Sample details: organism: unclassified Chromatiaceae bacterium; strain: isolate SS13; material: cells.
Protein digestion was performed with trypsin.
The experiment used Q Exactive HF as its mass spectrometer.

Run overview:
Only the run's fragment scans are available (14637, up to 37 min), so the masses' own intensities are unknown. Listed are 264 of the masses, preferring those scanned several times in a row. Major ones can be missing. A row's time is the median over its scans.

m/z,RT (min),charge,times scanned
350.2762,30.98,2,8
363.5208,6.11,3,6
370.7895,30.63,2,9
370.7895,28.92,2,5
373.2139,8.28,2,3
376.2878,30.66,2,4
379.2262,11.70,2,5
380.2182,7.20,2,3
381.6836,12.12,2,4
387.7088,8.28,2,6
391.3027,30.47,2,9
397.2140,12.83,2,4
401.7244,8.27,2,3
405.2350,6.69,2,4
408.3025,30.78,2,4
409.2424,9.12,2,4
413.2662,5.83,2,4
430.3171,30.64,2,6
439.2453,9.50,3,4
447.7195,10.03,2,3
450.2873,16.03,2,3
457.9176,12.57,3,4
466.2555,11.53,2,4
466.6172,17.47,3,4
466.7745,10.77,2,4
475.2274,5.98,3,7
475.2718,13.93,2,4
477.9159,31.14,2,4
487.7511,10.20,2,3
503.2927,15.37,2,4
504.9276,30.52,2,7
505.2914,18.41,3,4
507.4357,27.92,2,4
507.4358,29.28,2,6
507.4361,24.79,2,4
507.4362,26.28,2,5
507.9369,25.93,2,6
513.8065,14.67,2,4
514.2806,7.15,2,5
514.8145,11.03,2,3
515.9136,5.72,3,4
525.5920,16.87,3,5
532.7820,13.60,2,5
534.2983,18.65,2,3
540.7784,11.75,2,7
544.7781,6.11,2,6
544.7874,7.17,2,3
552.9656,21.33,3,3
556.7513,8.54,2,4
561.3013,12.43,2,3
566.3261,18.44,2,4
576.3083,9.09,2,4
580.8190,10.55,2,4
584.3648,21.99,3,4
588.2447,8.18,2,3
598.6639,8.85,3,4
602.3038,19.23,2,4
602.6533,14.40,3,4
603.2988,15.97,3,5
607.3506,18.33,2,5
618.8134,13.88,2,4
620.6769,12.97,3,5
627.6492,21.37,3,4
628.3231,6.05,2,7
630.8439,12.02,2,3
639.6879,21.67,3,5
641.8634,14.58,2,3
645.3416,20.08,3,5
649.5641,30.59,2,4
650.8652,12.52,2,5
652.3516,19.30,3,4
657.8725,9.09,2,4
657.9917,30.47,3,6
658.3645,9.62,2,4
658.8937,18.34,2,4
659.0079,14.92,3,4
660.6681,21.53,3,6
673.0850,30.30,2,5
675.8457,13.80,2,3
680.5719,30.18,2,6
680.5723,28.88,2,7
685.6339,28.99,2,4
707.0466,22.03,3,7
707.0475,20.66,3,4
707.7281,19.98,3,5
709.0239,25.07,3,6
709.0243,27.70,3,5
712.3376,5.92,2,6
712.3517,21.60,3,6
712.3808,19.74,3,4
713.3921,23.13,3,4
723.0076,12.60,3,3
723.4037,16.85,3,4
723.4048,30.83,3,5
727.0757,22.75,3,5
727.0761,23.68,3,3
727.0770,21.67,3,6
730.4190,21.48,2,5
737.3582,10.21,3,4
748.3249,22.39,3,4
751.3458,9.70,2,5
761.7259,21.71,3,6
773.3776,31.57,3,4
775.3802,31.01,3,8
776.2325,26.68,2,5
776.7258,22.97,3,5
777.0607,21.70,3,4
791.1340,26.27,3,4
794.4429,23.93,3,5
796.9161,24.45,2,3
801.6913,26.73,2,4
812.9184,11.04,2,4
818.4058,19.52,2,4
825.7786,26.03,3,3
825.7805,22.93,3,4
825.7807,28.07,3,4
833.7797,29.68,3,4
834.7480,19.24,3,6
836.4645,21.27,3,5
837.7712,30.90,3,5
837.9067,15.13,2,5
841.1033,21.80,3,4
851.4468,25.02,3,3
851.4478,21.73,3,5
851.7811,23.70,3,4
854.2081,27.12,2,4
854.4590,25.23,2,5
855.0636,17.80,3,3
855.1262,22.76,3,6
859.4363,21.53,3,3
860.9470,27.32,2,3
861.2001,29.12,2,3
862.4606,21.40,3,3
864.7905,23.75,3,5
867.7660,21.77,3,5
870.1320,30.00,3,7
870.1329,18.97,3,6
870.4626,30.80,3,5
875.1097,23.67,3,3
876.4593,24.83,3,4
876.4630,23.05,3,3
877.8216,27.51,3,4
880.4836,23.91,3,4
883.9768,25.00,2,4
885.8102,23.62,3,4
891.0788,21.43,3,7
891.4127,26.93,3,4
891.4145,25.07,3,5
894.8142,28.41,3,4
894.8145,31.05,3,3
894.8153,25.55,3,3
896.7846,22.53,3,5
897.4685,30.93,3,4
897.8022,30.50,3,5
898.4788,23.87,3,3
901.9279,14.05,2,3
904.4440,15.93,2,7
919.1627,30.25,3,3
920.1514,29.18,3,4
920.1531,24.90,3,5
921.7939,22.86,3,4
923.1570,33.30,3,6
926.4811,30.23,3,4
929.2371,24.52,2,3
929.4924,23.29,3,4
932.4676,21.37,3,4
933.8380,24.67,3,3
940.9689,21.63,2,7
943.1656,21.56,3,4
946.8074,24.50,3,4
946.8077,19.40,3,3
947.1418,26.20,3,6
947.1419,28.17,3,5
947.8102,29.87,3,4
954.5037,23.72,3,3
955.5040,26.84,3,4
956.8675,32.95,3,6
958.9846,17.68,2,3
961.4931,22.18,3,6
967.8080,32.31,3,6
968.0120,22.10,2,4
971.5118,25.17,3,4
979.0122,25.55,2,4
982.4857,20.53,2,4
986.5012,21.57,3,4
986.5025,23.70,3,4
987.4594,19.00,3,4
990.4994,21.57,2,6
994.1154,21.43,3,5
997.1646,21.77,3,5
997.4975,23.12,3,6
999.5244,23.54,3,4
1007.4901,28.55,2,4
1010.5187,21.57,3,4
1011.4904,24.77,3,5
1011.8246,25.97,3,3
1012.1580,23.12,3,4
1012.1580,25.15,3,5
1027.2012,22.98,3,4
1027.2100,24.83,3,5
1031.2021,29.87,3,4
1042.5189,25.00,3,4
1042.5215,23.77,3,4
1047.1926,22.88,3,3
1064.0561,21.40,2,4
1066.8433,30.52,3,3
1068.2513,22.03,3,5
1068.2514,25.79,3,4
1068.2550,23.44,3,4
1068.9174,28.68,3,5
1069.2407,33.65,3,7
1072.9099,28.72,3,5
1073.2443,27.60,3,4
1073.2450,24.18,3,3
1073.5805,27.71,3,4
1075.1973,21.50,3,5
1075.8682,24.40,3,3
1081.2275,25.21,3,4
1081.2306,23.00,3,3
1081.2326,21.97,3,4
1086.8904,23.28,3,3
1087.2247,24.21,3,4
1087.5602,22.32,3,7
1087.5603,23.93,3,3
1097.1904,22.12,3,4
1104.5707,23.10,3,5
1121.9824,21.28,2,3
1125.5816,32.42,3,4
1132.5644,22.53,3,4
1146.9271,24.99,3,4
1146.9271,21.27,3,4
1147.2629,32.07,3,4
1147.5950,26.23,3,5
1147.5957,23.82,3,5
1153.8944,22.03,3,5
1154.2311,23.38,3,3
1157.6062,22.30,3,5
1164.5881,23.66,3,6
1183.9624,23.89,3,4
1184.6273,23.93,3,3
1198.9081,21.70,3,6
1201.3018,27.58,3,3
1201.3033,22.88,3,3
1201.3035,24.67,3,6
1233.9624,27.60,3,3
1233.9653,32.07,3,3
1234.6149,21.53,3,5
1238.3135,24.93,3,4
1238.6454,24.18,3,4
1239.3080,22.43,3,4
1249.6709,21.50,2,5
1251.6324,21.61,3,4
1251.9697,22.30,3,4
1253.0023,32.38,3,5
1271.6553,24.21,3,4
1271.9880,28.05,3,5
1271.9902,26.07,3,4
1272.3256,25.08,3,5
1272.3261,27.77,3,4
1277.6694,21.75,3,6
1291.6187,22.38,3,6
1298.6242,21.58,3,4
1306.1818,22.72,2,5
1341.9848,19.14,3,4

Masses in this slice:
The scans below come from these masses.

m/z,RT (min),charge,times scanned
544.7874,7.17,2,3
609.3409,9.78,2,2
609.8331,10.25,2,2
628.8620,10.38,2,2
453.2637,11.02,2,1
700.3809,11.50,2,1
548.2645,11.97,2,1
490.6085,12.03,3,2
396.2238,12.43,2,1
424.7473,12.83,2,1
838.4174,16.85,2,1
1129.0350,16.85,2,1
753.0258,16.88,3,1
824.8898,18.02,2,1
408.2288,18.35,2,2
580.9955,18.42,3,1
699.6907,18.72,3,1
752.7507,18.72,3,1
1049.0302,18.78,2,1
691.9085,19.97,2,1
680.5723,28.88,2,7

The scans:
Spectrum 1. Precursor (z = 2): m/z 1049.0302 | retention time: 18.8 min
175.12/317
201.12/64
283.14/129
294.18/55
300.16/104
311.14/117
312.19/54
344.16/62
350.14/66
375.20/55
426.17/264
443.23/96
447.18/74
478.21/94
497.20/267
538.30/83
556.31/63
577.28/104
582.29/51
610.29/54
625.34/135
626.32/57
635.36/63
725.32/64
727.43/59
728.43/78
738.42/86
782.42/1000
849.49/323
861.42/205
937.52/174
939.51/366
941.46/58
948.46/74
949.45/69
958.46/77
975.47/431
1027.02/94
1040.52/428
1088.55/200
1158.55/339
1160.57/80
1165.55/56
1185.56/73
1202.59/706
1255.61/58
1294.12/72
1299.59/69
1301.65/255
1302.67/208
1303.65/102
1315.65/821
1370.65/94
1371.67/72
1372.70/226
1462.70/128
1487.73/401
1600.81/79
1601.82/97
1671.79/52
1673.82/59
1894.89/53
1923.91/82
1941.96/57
Assignments: y(1) at 175.12, y(4) at 538.30, y(5) at 635.36, b(7) at 727.43, y(6) at 782.42, b(9) at 939.51, parent-NH3 2+ at 1040.52, y(9) at 1158.55, b(12) at 1315.65, y(11) at 1370.65, b(13) at 1462.70, y(14) at 1671.79, y(17)-NH3 at 1923.91
Proposed sequence: RGVLAVMPDFNDFPYTVR (prob. 0.90)

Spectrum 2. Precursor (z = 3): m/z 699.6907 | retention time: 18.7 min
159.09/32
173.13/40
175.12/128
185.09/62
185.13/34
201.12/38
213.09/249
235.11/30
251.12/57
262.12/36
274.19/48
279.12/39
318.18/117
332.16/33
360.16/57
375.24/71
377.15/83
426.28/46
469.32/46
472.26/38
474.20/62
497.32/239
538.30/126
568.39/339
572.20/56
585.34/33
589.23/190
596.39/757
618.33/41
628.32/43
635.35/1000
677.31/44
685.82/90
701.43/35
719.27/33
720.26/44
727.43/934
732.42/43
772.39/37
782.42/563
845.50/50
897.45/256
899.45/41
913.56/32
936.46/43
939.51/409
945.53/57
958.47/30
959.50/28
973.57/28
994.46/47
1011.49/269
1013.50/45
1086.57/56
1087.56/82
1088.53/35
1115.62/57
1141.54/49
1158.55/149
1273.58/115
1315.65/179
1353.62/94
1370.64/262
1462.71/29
Same neutral mass as scan 1, at another charge and at about the same time. The peaks in common include that scan's b(12), b(13), y(1), y(4), y(5), y(6), y(9) and y(11).
Assignments: internal-TV-CO at 173.13, y(1) at 175.12, internal-PD-CO at 185.09, internal-LA at 185.13, internal-TV at 201.12, internal-PD at 213.09, internal-FN at 262.12, y(2) at 274.19, y(5) 2+ at 318.18, internal-PDF at 360.16, y(3) at 375.24, internal-DFN at 377.15, b(4) at 426.28, a(5) at 469.32, internal-PDFN at 474.20, b(5) at 497.32, y(4) at 538.30, a(6) at 568.39, internal-PDFND at 589.23, b(6) at 596.39, y(5)-NH3 at 618.33, y(5) at 635.35, y(11)-NH3 2+ at 677.31, y(11) 2+ at 685.82, b(7) at 727.43, y(6) at 782.42, y(7) at 897.45, b(9) at 939.51, y(8)-NH3 at 994.46, y(8) at 1011.49, b(10) at 1086.57, y(9)-NH3 at 1141.54, y(9) at 1158.55, y(10) at 1273.58, b(12) at 1315.65, y(11)-NH3 at 1353.62, y(11) at 1370.64, b(13) at 1462.71
Proposed sequence: RGVLAVMPDFNDFPYTVR (prob. 0.99)

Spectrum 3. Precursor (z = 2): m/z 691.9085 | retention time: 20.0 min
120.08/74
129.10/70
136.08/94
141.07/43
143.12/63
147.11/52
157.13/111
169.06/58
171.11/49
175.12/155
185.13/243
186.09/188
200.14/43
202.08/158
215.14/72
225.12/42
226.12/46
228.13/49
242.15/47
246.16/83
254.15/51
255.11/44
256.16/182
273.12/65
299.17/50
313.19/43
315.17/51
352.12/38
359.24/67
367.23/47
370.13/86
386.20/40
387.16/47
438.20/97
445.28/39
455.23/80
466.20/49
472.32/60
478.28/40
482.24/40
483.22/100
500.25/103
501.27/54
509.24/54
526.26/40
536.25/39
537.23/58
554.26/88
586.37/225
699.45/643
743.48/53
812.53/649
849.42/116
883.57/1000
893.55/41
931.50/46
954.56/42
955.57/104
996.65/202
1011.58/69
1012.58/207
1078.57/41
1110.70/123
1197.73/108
Assignments: internal-IA-CO at 157.13, b(2)-NH3 at 169.06, y(1) at 175.12, internal-IA at 185.13, b(2) at 186.09, internal-NI-CO at 200.14, internal-NS at 202.08, internal-NI at 228.13, y(2) at 246.16, b(3)-H2O at 255.11, b(3) at 273.12, internal-NIA at 299.17, internal-SNI at 315.17, y(3) at 359.24, b(4)-NH3 at 370.13, internal-SNIA at 386.20, b(4) at 387.16, y(4) at 472.32, b(5)-H2O at 482.24, b(5)-NH3 at 483.22, b(5) at 500.25, b(6)-NH3 at 554.26, y(5) at 586.37, y(6) at 699.45, y(7) at 812.53, y(8) at 883.57, y(9) at 996.65, y(10) at 1110.70, y(11) at 1197.73
Proposed sequence: ANSNIALLNLLAR (prob. 0.99)

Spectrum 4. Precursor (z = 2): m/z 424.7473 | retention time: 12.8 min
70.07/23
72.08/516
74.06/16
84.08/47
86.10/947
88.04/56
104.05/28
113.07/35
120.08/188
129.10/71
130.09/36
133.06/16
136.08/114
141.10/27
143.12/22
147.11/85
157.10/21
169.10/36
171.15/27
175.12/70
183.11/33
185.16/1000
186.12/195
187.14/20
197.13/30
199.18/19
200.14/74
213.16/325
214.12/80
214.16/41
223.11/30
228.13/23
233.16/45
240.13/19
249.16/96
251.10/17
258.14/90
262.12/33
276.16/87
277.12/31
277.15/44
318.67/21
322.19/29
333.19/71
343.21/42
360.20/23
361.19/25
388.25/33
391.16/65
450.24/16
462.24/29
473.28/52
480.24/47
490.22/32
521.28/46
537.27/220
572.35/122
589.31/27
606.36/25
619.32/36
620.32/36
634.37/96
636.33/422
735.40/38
Assignments: imm V at 72.08, imm K-NH3 at 84.08, imm L/I at 86.10, imm F at 120.08, y(1)-H2O at 129.10, y(1)-NH3 at 130.09, y(1) at 147.11, internal-VG at 157.10, a(2) at 185.16, b(2) at 213.16, internal-VGG at 214.12, y(2)-H2O at 258.14, internal-GGF at 262.12, y(2) at 276.16, internal-FE at 277.12, y(6) 2+ at 318.67, internal-VGGF at 361.19, internal-GGFE at 391.16, y(4)-H2O at 462.24, y(4) at 480.24, y(5) at 537.27, y(6) at 636.33, y(7) at 735.40
Proposed sequence: LVVGGFEK (prob. 0.90)

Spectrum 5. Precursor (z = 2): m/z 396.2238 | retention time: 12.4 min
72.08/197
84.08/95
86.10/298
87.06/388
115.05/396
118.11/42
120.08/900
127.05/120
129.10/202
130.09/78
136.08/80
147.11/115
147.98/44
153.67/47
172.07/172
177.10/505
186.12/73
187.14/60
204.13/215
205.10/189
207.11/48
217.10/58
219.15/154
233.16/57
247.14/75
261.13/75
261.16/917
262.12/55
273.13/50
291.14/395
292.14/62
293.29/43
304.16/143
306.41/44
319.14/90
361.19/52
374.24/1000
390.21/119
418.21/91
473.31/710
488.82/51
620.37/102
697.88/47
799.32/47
Assignments: imm V at 72.08, imm K-NH3 at 84.08, imm L/I at 86.10, a(2) at 87.06, b(2) at 115.05, imm F at 120.08, y(1)-H2O at 129.10, y(1)-NH3 at 130.09, y(1) at 147.11, b(3) at 172.07, internal-GF-CO at 177.10, y(2)-H2O at 186.12, y(2) at 204.13, internal-GF at 205.10, internal-FV-CO at 219.15, internal-FV at 247.14, y(3) at 261.16, a(4) at 291.14, internal-GFV at 304.16, b(4) at 319.14, internal-GGFV at 361.19, y(4) at 374.24, a(5) at 390.21, b(5) at 418.21, y(5) at 473.31, y(6) at 620.37
Proposed sequence: GGGFVLGGK (prob. 0.99)

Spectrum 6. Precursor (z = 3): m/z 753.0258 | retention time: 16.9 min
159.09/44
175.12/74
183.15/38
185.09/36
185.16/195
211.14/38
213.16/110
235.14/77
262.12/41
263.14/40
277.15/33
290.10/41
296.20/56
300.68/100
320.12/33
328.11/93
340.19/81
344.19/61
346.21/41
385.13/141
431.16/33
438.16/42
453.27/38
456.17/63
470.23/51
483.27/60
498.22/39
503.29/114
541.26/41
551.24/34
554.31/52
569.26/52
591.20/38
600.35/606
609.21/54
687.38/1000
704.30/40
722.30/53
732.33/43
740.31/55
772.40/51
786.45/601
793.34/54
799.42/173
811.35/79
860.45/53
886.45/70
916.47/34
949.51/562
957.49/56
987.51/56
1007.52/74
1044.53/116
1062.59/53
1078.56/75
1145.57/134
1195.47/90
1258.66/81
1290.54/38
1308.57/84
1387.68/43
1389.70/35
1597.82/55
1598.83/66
Assignments: y(1) at 175.12, internal-SP at 185.09, internal-YV-CO at 235.14, internal-YV at 263.14, internal-YL at 277.15, b(3) at 290.10, y(5) 2+ at 300.68, internal-PDD at 328.11, y(6) 2+ at 344.19, internal-GPDD at 385.13, y(4) at 503.29, y(5) at 600.35, b(6)-H2O at 609.21, y(6) at 687.38, b(7)-H2O at 722.30, b(7) at 740.31, y(7) at 786.45, b(8)-H2O at 793.34, b(8) at 811.35, y(8) at 949.51, y(9) at 1062.59, b(12) at 1195.47, b(13)-H2O at 1290.54, b(13) at 1308.57, y(12) at 1389.70
Proposed sequence: SSDSSYLAGPDDIYVSPSQIR (prob. 0.99)

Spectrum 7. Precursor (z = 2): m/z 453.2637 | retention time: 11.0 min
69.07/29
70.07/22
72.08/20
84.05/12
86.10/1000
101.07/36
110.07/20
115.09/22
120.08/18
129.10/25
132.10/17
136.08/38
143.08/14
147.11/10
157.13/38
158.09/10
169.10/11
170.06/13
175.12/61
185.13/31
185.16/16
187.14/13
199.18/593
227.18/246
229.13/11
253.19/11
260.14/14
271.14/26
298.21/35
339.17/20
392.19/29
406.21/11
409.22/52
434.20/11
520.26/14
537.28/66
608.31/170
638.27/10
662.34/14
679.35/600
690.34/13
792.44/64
Assignments: imm Q-NH3 at 84.05, imm L/I at 86.10, imm Q at 101.07, internal-AA-CO at 115.09, imm Y at 136.08, internal-AA at 143.08, internal-LA-CO at 157.13, y(1)-NH3 at 158.09, y(1) at 175.12, internal-LA at 185.13, a(2) at 199.18, b(2) at 227.18, y(2)-NH3 at 229.13, internal-AAQ at 271.14, b(3) at 298.21, y(3)-NH3 at 392.19, y(3) at 409.22, internal-AAQY at 434.20, y(4)-NH3 at 520.26, y(4) at 537.28, y(5) at 608.31, y(6) at 679.35, y(7) at 792.44
Proposed sequence: ILAAQYAR (prob. 0.99)

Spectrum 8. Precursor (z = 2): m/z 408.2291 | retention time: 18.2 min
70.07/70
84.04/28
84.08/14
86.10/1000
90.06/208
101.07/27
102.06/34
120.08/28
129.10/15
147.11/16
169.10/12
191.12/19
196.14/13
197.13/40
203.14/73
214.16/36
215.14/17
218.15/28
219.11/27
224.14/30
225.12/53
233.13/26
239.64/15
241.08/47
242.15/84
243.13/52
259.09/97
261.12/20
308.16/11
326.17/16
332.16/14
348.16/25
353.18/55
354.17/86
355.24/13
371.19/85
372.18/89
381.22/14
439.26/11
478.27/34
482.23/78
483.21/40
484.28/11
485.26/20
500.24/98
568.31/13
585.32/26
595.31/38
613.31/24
Assignments: imm E-H2O at 84.04, imm L/I at 86.10, y(1) at 90.06, a(1) at 101.07, imm E at 102.06, y(2) at 203.14, a(2) at 214.16, internal-LE-CO at 215.14, b(2)-H2O at 224.14, b(2)-NH3 at 225.12, internal-EE-H2O at 241.08, b(2) at 242.15, internal-LE at 243.13, internal-EE at 259.09, b(3)-H2O at 353.18, b(3)-NH3 at 354.17, b(3) at 371.19, internal-LEE at 372.18, b(4)-H2O at 482.23, b(4)-NH3 at 483.21, internal-LEEL at 485.26, b(4) at 500.24, a(5) at 585.32, b(5)-H2O at 595.31, b(5) at 613.31
Proposed sequence: QLEELLA (prob. 0.60); QIEEILA (prob. 0.30)
These differ only by I and L, which have the same mass.

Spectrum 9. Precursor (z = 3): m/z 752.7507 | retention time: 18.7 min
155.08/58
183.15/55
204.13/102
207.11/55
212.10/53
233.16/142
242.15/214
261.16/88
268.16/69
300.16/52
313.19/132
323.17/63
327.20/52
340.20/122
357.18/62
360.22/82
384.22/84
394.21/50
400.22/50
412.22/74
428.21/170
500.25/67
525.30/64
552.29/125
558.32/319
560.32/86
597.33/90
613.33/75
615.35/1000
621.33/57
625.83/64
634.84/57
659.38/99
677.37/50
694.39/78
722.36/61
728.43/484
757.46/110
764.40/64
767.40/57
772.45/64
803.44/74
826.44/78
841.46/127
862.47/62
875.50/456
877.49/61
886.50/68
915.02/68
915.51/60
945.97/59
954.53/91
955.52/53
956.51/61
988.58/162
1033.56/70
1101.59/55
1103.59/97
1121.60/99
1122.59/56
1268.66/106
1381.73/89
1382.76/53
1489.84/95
Assignments: internal-GP at 155.08, y(2) at 204.13, internal-PN at 212.10, internal-FL-CO at 233.16, b(3) at 242.15, internal-FL at 261.16, internal-PIG at 268.16, internal-LAD at 300.16, b(4) at 313.19, internal-PNK at 340.20, internal-GLAD at 357.18, y(4) at 360.22, a(5) at 400.22, internal-PTGVG at 412.22, b(5) at 428.21, b(12)-H2O 2+ at 552.29, y(6) at 558.32, y(7)-H2O at 597.33, y(7) at 615.35, b(13)-H2O 2+ at 625.83, b(13) 2+ at 634.84, y(8) at 728.43, b(8) at 767.40, b(17)-NH3 2+ at 841.46, y(9) at 875.50, y(18) 2+ at 915.02, y(10) at 988.58, b(12)-H2O at 1103.59, b(12) at 1121.60, b(13) at 1268.66, b(14) at 1381.73, y(15) at 1489.84
Proposed sequence: AGLADPNKPIGSFLFLGPTGVGK (prob. 0.99)

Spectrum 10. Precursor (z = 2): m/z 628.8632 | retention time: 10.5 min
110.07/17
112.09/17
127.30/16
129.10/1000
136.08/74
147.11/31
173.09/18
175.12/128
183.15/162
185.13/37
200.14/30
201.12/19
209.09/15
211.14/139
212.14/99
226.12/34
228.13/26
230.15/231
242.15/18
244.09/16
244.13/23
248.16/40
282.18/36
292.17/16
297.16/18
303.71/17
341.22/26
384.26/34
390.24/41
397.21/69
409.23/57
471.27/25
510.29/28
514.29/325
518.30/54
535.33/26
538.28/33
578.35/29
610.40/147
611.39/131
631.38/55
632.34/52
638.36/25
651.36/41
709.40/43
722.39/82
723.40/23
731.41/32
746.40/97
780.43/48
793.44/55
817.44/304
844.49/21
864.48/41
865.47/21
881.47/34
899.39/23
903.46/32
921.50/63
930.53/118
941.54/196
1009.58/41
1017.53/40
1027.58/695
Assignments: y(1)-H2O at 129.10, y(1) at 147.11, internal-AT at 173.09, internal-PL-CO at 183.15, internal-LA at 185.13, internal-PL at 211.14, b(2)-H2O at 212.14, internal-AAT-H2O at 226.12, b(2) at 230.15, internal-IQ at 242.15, internal-AAT at 244.13, y(2) at 248.16, internal-PLA at 282.18, y(4) at 390.24, internal-PLAD at 397.21, internal-PLADI at 510.29, y(10) 2+ at 514.29, y(5) at 518.30, y(11) 2+ at 578.35, y(6) at 631.38, internal-PLADIQ at 638.36, y(7) at 746.40, y(8) at 817.44, b(9)-NH3 at 921.50, y(9) at 930.53, b(10) at 1009.58, y(10) at 1027.58
Proposed sequence: TKPLADIQAATK (prob. 0.99)

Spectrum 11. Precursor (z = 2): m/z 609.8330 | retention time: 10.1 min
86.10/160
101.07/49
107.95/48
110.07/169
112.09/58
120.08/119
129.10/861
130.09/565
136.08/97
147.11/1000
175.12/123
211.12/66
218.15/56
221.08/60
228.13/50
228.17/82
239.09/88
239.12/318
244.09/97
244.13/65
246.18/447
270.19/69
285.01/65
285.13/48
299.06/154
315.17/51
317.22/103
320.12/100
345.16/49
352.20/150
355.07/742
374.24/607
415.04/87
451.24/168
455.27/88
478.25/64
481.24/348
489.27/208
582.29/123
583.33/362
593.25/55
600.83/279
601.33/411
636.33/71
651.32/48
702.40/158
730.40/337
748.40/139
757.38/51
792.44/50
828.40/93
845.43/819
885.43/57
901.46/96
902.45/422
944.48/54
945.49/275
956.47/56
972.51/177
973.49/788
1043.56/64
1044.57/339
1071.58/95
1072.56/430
Assignments: imm L/I at 86.10, imm Q at 101.07, imm R-NH3 at 112.09, imm F at 120.08, y(1)-H2O at 129.10, y(1)-NH3 at 130.09, y(1) at 147.11, internal-IN at 228.13, y(2)-H2O at 228.17, internal-N(deam)GA at 244.09, y(2) at 246.18, b(2) at 270.19, y(3) at 317.22, internal-FN(deam)G at 320.12, y(4) at 374.24, b(4) at 455.27, y(5) at 489.27, b(5) at 583.33, parent-H2O 2+ at 600.83, parent-NH3 2+ at 601.33, y(6) at 636.33, a(6) at 702.40, b(6) at 730.40, b(7)-NH3 at 828.40, b(7) at 845.43, b(8)-NH3 at 885.43, b(8) at 902.45, a(9) at 945.49, b(9)-NH3 at 956.47, b(9) at 973.49, a(10) at 1044.57, b(10) at 1072.56
Proposed sequence: RINAQFN(deam)GAVK (prob. 0.99)

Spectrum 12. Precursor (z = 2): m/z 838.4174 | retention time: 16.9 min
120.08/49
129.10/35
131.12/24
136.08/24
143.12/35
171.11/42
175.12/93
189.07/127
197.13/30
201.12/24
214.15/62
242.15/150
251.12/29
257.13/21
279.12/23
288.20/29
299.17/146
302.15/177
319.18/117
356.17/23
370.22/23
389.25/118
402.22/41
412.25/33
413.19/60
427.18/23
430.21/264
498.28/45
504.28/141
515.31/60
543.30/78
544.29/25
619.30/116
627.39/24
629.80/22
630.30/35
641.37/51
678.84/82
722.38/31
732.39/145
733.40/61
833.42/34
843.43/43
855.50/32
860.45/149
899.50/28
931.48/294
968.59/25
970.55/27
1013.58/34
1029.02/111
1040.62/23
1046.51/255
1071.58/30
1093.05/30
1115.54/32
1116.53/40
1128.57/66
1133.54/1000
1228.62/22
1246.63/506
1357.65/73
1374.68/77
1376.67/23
Assignments: internal-GL-CO at 143.12, internal-GL at 171.11, y(1) at 175.12, b(2) at 189.07, internal-IS at 201.12, internal-LQ-CO at 214.15, internal-LQ at 242.15, y(2) at 288.20, internal-GLQ at 299.17, b(3) at 302.15, y(3) at 389.25, a(4) at 402.22, internal-GLQI at 412.25, b(4)-NH3 at 413.19, b(4) at 430.21, y(4) at 504.28, b(5) at 543.30, y(5) at 619.30, y(12)-H2O 2+ at 678.84, y(6) at 732.39, y(7) at 860.45, y(8) at 931.48, y(9) at 1046.51, y(10)-H2O at 1115.54, y(10) at 1133.54, y(11)-H2O at 1228.62, y(11) at 1246.63, y(12)-NH3 at 1357.65, y(12) at 1374.68
Proposed sequence: MGLQISDAQLDDTIR (prob. 0.99)

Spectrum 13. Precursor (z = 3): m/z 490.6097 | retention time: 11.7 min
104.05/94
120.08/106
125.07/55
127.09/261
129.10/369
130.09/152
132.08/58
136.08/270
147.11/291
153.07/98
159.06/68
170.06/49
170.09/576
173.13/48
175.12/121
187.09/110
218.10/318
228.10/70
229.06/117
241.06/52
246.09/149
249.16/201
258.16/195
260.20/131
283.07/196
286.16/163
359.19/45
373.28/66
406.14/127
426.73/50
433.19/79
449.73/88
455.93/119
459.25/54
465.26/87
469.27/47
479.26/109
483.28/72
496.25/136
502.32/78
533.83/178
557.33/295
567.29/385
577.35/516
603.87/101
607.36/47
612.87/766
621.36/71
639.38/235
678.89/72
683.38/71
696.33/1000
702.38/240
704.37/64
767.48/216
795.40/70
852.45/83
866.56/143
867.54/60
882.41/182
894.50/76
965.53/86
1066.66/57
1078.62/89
Assignments: imm M at 104.05, y(1)-H2O at 129.10, y(1)-NH3 at 130.09, y(1) at 147.11, a(2) at 218.10, b(2)-NH3 at 229.06, b(2) at 246.09, y(2) at 260.20, internal-ASSL at 359.19, y(3) at 373.28, y(4) at 502.32, y(9) 2+ at 533.83, y(10) 2+ at 577.35, y(11) 2+ at 612.87, y(5) at 639.38, y(6) at 767.48, y(9) at 1066.66
Proposed sequence: NMASSLVKHEIIK (prob. 0.99)

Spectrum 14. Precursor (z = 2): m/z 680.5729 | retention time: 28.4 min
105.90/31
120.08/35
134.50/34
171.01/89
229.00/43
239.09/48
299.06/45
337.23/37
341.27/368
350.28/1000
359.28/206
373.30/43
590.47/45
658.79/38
Assignments: no ion series assigned
Proposed sequence: none found

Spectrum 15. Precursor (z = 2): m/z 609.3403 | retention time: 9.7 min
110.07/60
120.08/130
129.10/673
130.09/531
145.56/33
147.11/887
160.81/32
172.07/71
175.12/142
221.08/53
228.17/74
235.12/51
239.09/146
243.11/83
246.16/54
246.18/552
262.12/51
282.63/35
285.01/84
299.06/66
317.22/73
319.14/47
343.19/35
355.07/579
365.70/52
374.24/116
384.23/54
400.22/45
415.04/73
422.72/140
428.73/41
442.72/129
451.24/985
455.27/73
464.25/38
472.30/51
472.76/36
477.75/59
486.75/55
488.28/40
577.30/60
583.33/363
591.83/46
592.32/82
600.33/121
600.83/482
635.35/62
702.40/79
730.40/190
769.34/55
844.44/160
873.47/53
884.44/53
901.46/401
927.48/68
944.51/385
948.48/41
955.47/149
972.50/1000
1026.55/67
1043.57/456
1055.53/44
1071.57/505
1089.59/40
Compared with scan 11, the neutral mass is about 0.99 Da lighter. The peaks in common include scan 11's b(4), b(5), b(6), y(1), y(2), y(3) and y(4). Moved by the same mass: scan 11's b(7) to 844.44, b(8) to 901.46, b(9) to 972.50, b(10) to 1071.57, y(5) to 488.28.
Assignments: imm F at 120.08, y(1)-H2O at 129.10, y(1)-NH3 at 130.09, y(1) at 147.11, internal-NG at 172.07, y(2)-H2O at 228.17, internal-NGA at 243.11, y(2) at 246.18, internal-FN at 262.12, y(3) at 317.22, internal-FNG at 319.14, b(6) 2+ at 365.70, y(4) at 374.24, b(3) at 384.23, b(7) 2+ at 422.72, b(8)-NH3 2+ at 442.72, b(8) 2+ at 451.24, b(4) at 455.27, b(9)-H2O 2+ at 477.75, b(9) 2+ at 486.75, y(5) at 488.28, b(5) at 583.33, parent-NH3 2+ at 600.83, y(6) at 635.35, a(6) at 702.40, b(6) at 730.40, b(7) at 844.44, a(8) at 873.47, b(8)-NH3 at 884.44, b(8) at 901.46, a(9) at 944.51, b(9)-NH3 at 955.47, b(9) at 972.50, a(10) at 1043.57, b(10) at 1071.57
Proposed sequence: RINAQFNGAVK (prob. 0.99)

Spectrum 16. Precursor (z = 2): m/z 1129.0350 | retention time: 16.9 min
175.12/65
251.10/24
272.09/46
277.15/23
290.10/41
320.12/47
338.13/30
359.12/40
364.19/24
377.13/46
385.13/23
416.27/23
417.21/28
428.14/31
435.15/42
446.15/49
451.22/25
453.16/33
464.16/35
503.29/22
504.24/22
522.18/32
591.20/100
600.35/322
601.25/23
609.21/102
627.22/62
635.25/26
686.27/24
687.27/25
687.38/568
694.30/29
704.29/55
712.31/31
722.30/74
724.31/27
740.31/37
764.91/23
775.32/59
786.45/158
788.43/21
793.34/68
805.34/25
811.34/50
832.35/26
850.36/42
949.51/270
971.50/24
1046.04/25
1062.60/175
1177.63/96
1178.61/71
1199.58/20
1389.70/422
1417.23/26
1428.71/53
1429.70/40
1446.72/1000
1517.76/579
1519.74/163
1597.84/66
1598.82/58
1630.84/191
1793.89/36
The same neutral mass as scan 6, at another charge and at about the same time. Recurring here: scan 6's y(1), y(4), y(5), y(6), y(7), y(8), y(9) and y(12).
Assignments: y(1) at 175.12, internal-SY at 251.10, b(3)-H2O at 272.09, internal-YL at 277.15, b(3) at 290.10, internal-SSY-H2O at 320.12, internal-SSY at 338.13, b(4)-H2O at 359.12, internal-SYL at 364.19, b(4) at 377.13, internal-GPDD at 385.13, y(3) at 416.27, b(5)-H2O at 446.15, internal-SSYL at 451.22, internal-DSSY at 453.16, b(5) at 464.16, y(4) at 503.29, y(5) at 600.35, b(6)-H2O at 609.21, b(6) at 627.22, y(6) at 687.38, a(7) at 712.31, b(7)-H2O at 722.30, b(7) at 740.31, y(7) at 786.45, b(8)-H2O at 793.34, b(8) at 811.34, b(9)-H2O at 850.36, y(8) at 949.51, y(9) at 1062.60, y(10) at 1177.63, y(12) at 1389.70, y(13)-H2O at 1428.71, y(13)-NH3 at 1429.70, y(13) at 1446.72, y(14) at 1517.76, y(15) at 1630.84, y(16) at 1793.89
Proposed sequence: SSDSSYLAGPDDIYVSPSQIR (prob. 0.99)

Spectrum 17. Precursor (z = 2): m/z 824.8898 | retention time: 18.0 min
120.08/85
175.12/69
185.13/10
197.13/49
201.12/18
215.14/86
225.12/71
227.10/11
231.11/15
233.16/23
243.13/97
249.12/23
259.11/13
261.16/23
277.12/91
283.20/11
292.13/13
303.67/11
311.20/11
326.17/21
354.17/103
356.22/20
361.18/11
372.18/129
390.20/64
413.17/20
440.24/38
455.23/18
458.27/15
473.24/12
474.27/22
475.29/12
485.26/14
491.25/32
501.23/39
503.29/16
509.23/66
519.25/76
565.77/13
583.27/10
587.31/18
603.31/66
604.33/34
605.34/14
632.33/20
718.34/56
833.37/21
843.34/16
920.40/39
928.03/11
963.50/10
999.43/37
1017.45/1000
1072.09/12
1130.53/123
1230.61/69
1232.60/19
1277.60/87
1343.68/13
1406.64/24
Assignments: imm F at 120.08, y(1) at 175.12, internal-LA at 185.13, a(2) at 215.14, b(2)-H2O at 225.12, internal-FL-CO at 233.16, b(2) at 243.13, internal-EF-CO at 249.12, internal-EF-H2O at 259.11, internal-FL at 261.16, internal-EF at 277.12, b(3)-H2O at 354.17, b(3) at 372.18, internal-LEF at 390.20, y(4) at 474.27, a(4) at 491.25, b(4)-H2O at 501.23, internal-LEFL at 503.29, y(9) 2+ at 509.23, b(4) at 519.25, y(10) 2+ at 565.77, y(5) at 603.31, b(5) at 632.33, y(6) at 718.34, y(7) at 833.37, y(8) at 920.40, y(9)-H2O at 999.43, y(9) at 1017.45, y(10) at 1130.53, y(11) at 1277.60, y(12) at 1406.64
Proposed sequence: ELEFLPSDDELADR (prob. 0.99)

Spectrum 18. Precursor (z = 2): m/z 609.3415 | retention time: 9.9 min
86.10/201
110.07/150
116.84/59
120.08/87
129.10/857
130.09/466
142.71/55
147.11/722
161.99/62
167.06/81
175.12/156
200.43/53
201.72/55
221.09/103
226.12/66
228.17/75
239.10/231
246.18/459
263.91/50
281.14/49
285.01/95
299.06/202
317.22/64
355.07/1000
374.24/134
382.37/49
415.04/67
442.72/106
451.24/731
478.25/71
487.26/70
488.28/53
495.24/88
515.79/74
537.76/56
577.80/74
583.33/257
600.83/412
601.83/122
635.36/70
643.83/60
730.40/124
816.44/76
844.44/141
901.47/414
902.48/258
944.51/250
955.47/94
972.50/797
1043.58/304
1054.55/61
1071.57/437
The same precursor as scan 15 and at about the same time. Recurring here: that scan's b(9), b(10), y(1), y(2), y(3), y(4), y(5) and y(6).
Assignments: imm L/I at 86.10, imm F at 120.08, y(1)-H2O at 129.10, y(1)-NH3 at 130.09, y(1) at 147.11, y(2)-H2O at 228.17, y(2) at 246.18, y(3) at 317.22, y(4) at 374.24, b(8)-NH3 2+ at 442.72, b(8) 2+ at 451.24, y(5) at 488.28, b(5) at 583.33, parent-NH3 2+ at 600.83, y(6) at 635.36, b(6) at 730.40, a(7) at 816.44, b(7) at 844.44, b(8) at 901.47, a(9) at 944.51, b(9)-NH3 at 955.47, b(9) at 972.50, a(10) at 1043.58, b(10)-NH3 at 1054.55, b(10) at 1071.57
Proposed sequence: RINAQFNGAVK (prob. 0.99)

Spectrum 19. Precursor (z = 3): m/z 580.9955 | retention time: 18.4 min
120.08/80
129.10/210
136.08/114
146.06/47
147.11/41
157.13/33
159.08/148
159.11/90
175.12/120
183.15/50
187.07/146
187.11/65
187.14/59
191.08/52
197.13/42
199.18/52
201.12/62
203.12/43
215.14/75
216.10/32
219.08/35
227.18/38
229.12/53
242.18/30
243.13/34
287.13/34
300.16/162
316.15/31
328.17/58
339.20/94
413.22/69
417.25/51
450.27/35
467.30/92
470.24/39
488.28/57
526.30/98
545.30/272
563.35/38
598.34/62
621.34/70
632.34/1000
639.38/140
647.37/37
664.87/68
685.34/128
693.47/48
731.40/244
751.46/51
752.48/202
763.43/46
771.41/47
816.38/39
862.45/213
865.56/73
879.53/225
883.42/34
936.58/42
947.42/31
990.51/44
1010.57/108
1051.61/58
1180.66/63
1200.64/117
Assignments: a(2) at 159.08, internal-VS-CO at 159.11, y(1) at 175.12, b(2) at 187.07, internal-VS at 187.11, internal-LL-CO at 199.18, internal-IE-CO at 215.14, internal-SGA at 216.10, internal-LL at 227.18, internal-LK at 242.18, internal-IE at 243.13, y(2)-NH3 at 287.13, b(3) at 300.16, internal-PLQ at 339.20, y(3) at 417.25, internal-KPLQ at 467.30, internal-PLQM at 470.24, y(4) at 488.28, y(5) at 545.30, y(6) at 632.34, y(12) 2+ at 664.87, y(7) at 731.40, b(7) at 751.46, y(8) at 862.45, b(8) at 879.53, y(9) at 990.51, b(9) at 1010.57, y(11) at 1200.64
Proposed sequence: DALLKPLQMVSGAIER (prob. 0.99)

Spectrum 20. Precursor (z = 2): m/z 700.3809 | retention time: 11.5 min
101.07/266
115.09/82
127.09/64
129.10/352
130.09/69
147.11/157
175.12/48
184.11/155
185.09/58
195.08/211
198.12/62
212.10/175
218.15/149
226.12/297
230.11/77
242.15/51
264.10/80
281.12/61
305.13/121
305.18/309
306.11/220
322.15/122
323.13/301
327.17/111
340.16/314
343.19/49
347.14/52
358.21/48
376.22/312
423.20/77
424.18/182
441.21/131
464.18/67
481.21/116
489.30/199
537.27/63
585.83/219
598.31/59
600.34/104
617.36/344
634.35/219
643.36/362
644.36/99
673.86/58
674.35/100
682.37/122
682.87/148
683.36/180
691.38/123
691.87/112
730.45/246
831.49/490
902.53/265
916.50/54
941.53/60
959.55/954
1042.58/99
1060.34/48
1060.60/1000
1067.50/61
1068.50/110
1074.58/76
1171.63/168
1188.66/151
Assignments: imm Q at 101.07, y(1)-H2O at 129.10, y(1)-NH3 at 130.09, y(1) at 147.11, a(2) at 184.11, b(2)-NH3 at 195.08, internal-PQ-CO at 198.12, b(2) at 212.10, y(2) at 218.15, internal-PQ at 226.12, internal-QT at 230.11, internal-IQ at 242.15, y(3) at 305.18, b(3)-H2O at 322.15, b(3)-NH3 at 323.13, internal-PQT at 327.17, b(3) at 340.16, internal-TIQ at 343.19, y(4)-H2O at 358.21, y(4) at 376.22, b(4)-H2O at 423.20, b(4)-NH3 at 424.18, b(4) at 441.21, b(5)-NH3 at 481.21, y(5) at 489.30, y(12)-H2O 2+ at 585.83, y(6)-NH3 at 600.34, y(6) at 617.36, y(13)-H2O 2+ at 634.35, y(13) 2+ at 643.36, parent-H2O 2+ at 691.38, parent-NH3 2+ at 691.87, y(7) at 730.45, y(8) at 831.49, y(9) at 902.53, y(10)-H2O at 941.53, y(10) at 959.55, y(11)-H2O at 1042.58, y(11) at 1060.60, y(12)-NH3 at 1171.63, y(12) at 1188.66
Proposed sequence: NPQTGATIQIASAK (prob. 0.99)

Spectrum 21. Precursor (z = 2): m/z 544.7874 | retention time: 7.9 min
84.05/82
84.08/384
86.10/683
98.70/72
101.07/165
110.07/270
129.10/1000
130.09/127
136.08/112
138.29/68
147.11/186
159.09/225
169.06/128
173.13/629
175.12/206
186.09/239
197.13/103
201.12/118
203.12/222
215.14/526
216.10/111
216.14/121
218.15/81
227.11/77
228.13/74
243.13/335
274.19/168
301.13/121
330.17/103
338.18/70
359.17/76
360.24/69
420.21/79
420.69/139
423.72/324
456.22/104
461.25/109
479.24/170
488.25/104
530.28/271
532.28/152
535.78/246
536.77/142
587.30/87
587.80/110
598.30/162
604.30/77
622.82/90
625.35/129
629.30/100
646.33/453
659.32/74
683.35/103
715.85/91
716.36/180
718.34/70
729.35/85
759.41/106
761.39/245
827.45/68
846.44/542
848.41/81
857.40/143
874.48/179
Assignments: imm E-H2O at 84.05, imm K-NH3 at 84.08, imm L/I at 86.10, y(1)-H2O at 129.10, y(1)-NH3 at 130.09, y(1) at 147.11, a(2) at 215.14, b(2) at 243.13, b(3) at 330.17, y(3) at 360.24, y(8) 2+ at 423.72, y(9)-H2O 2+ at 479.24, y(9) 2+ at 488.25, y(5) at 532.28, y(6)-NH3 at 629.30, y(6) at 646.33, y(7) at 759.41, y(8) at 846.44
Proposed sequence: LESLNGDRGK (prob. 0.95)

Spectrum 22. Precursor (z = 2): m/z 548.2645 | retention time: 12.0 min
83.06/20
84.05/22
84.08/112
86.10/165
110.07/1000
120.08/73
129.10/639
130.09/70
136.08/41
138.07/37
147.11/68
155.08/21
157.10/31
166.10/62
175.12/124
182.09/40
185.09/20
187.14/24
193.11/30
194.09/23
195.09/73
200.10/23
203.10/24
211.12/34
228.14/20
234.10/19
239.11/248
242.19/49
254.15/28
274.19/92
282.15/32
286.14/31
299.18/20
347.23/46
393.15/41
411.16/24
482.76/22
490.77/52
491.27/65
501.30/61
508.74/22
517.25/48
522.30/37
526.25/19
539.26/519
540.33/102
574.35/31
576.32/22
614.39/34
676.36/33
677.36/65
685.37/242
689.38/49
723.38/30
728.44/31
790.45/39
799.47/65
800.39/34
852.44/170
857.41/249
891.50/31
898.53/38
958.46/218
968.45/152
Assignments: imm L/I at 86.10, imm H at 110.07, imm F at 120.08, imm Y at 136.08, y(1) at 175.12, a(2) at 211.12, b(2) at 239.11, b(4) at 411.16, y(4) at 522.30, parent-H2O 2+ at 539.26, y(5) at 685.37, y(6) at 800.39, y(7) at 857.41, y(8) at 958.46
Proposed sequence: HTGDYSFLR (prob. 0.99)

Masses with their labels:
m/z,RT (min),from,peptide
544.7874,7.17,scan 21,LESLNGDRGK
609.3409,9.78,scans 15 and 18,RINAQFNGAVK
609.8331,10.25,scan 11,RINAQFN(deam)GAVK
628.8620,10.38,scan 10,TKPLADIQAATK
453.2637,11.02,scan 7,ILAAQYAR
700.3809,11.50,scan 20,NPQTGATIQIASAK
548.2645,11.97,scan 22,HTGDYSFLR
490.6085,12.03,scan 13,NMASSLVKHEIIK
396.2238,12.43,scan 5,GGGFVLGGK
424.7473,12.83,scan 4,LVVGGFEK
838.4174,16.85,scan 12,MGLQISDAQLDDTIR
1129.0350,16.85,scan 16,SSDSSYLAGPDDIYVSPSQIR
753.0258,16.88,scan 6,SSDSSYLAGPDDIYVSPSQIR
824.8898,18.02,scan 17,ELEFLPSDDELADR
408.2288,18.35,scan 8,QLEELLA (I or L uncertain)
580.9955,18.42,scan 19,DALLKPLQMVSGAIER
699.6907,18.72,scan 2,RGVLAVMPDFNDFPYTVR
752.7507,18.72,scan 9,AGLADPNKPIGSFLFLGPTGVGK
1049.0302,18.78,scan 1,RGVLAVMPDFNDFPYTVR
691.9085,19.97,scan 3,ANSNIALLNLLAR
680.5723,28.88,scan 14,unassigned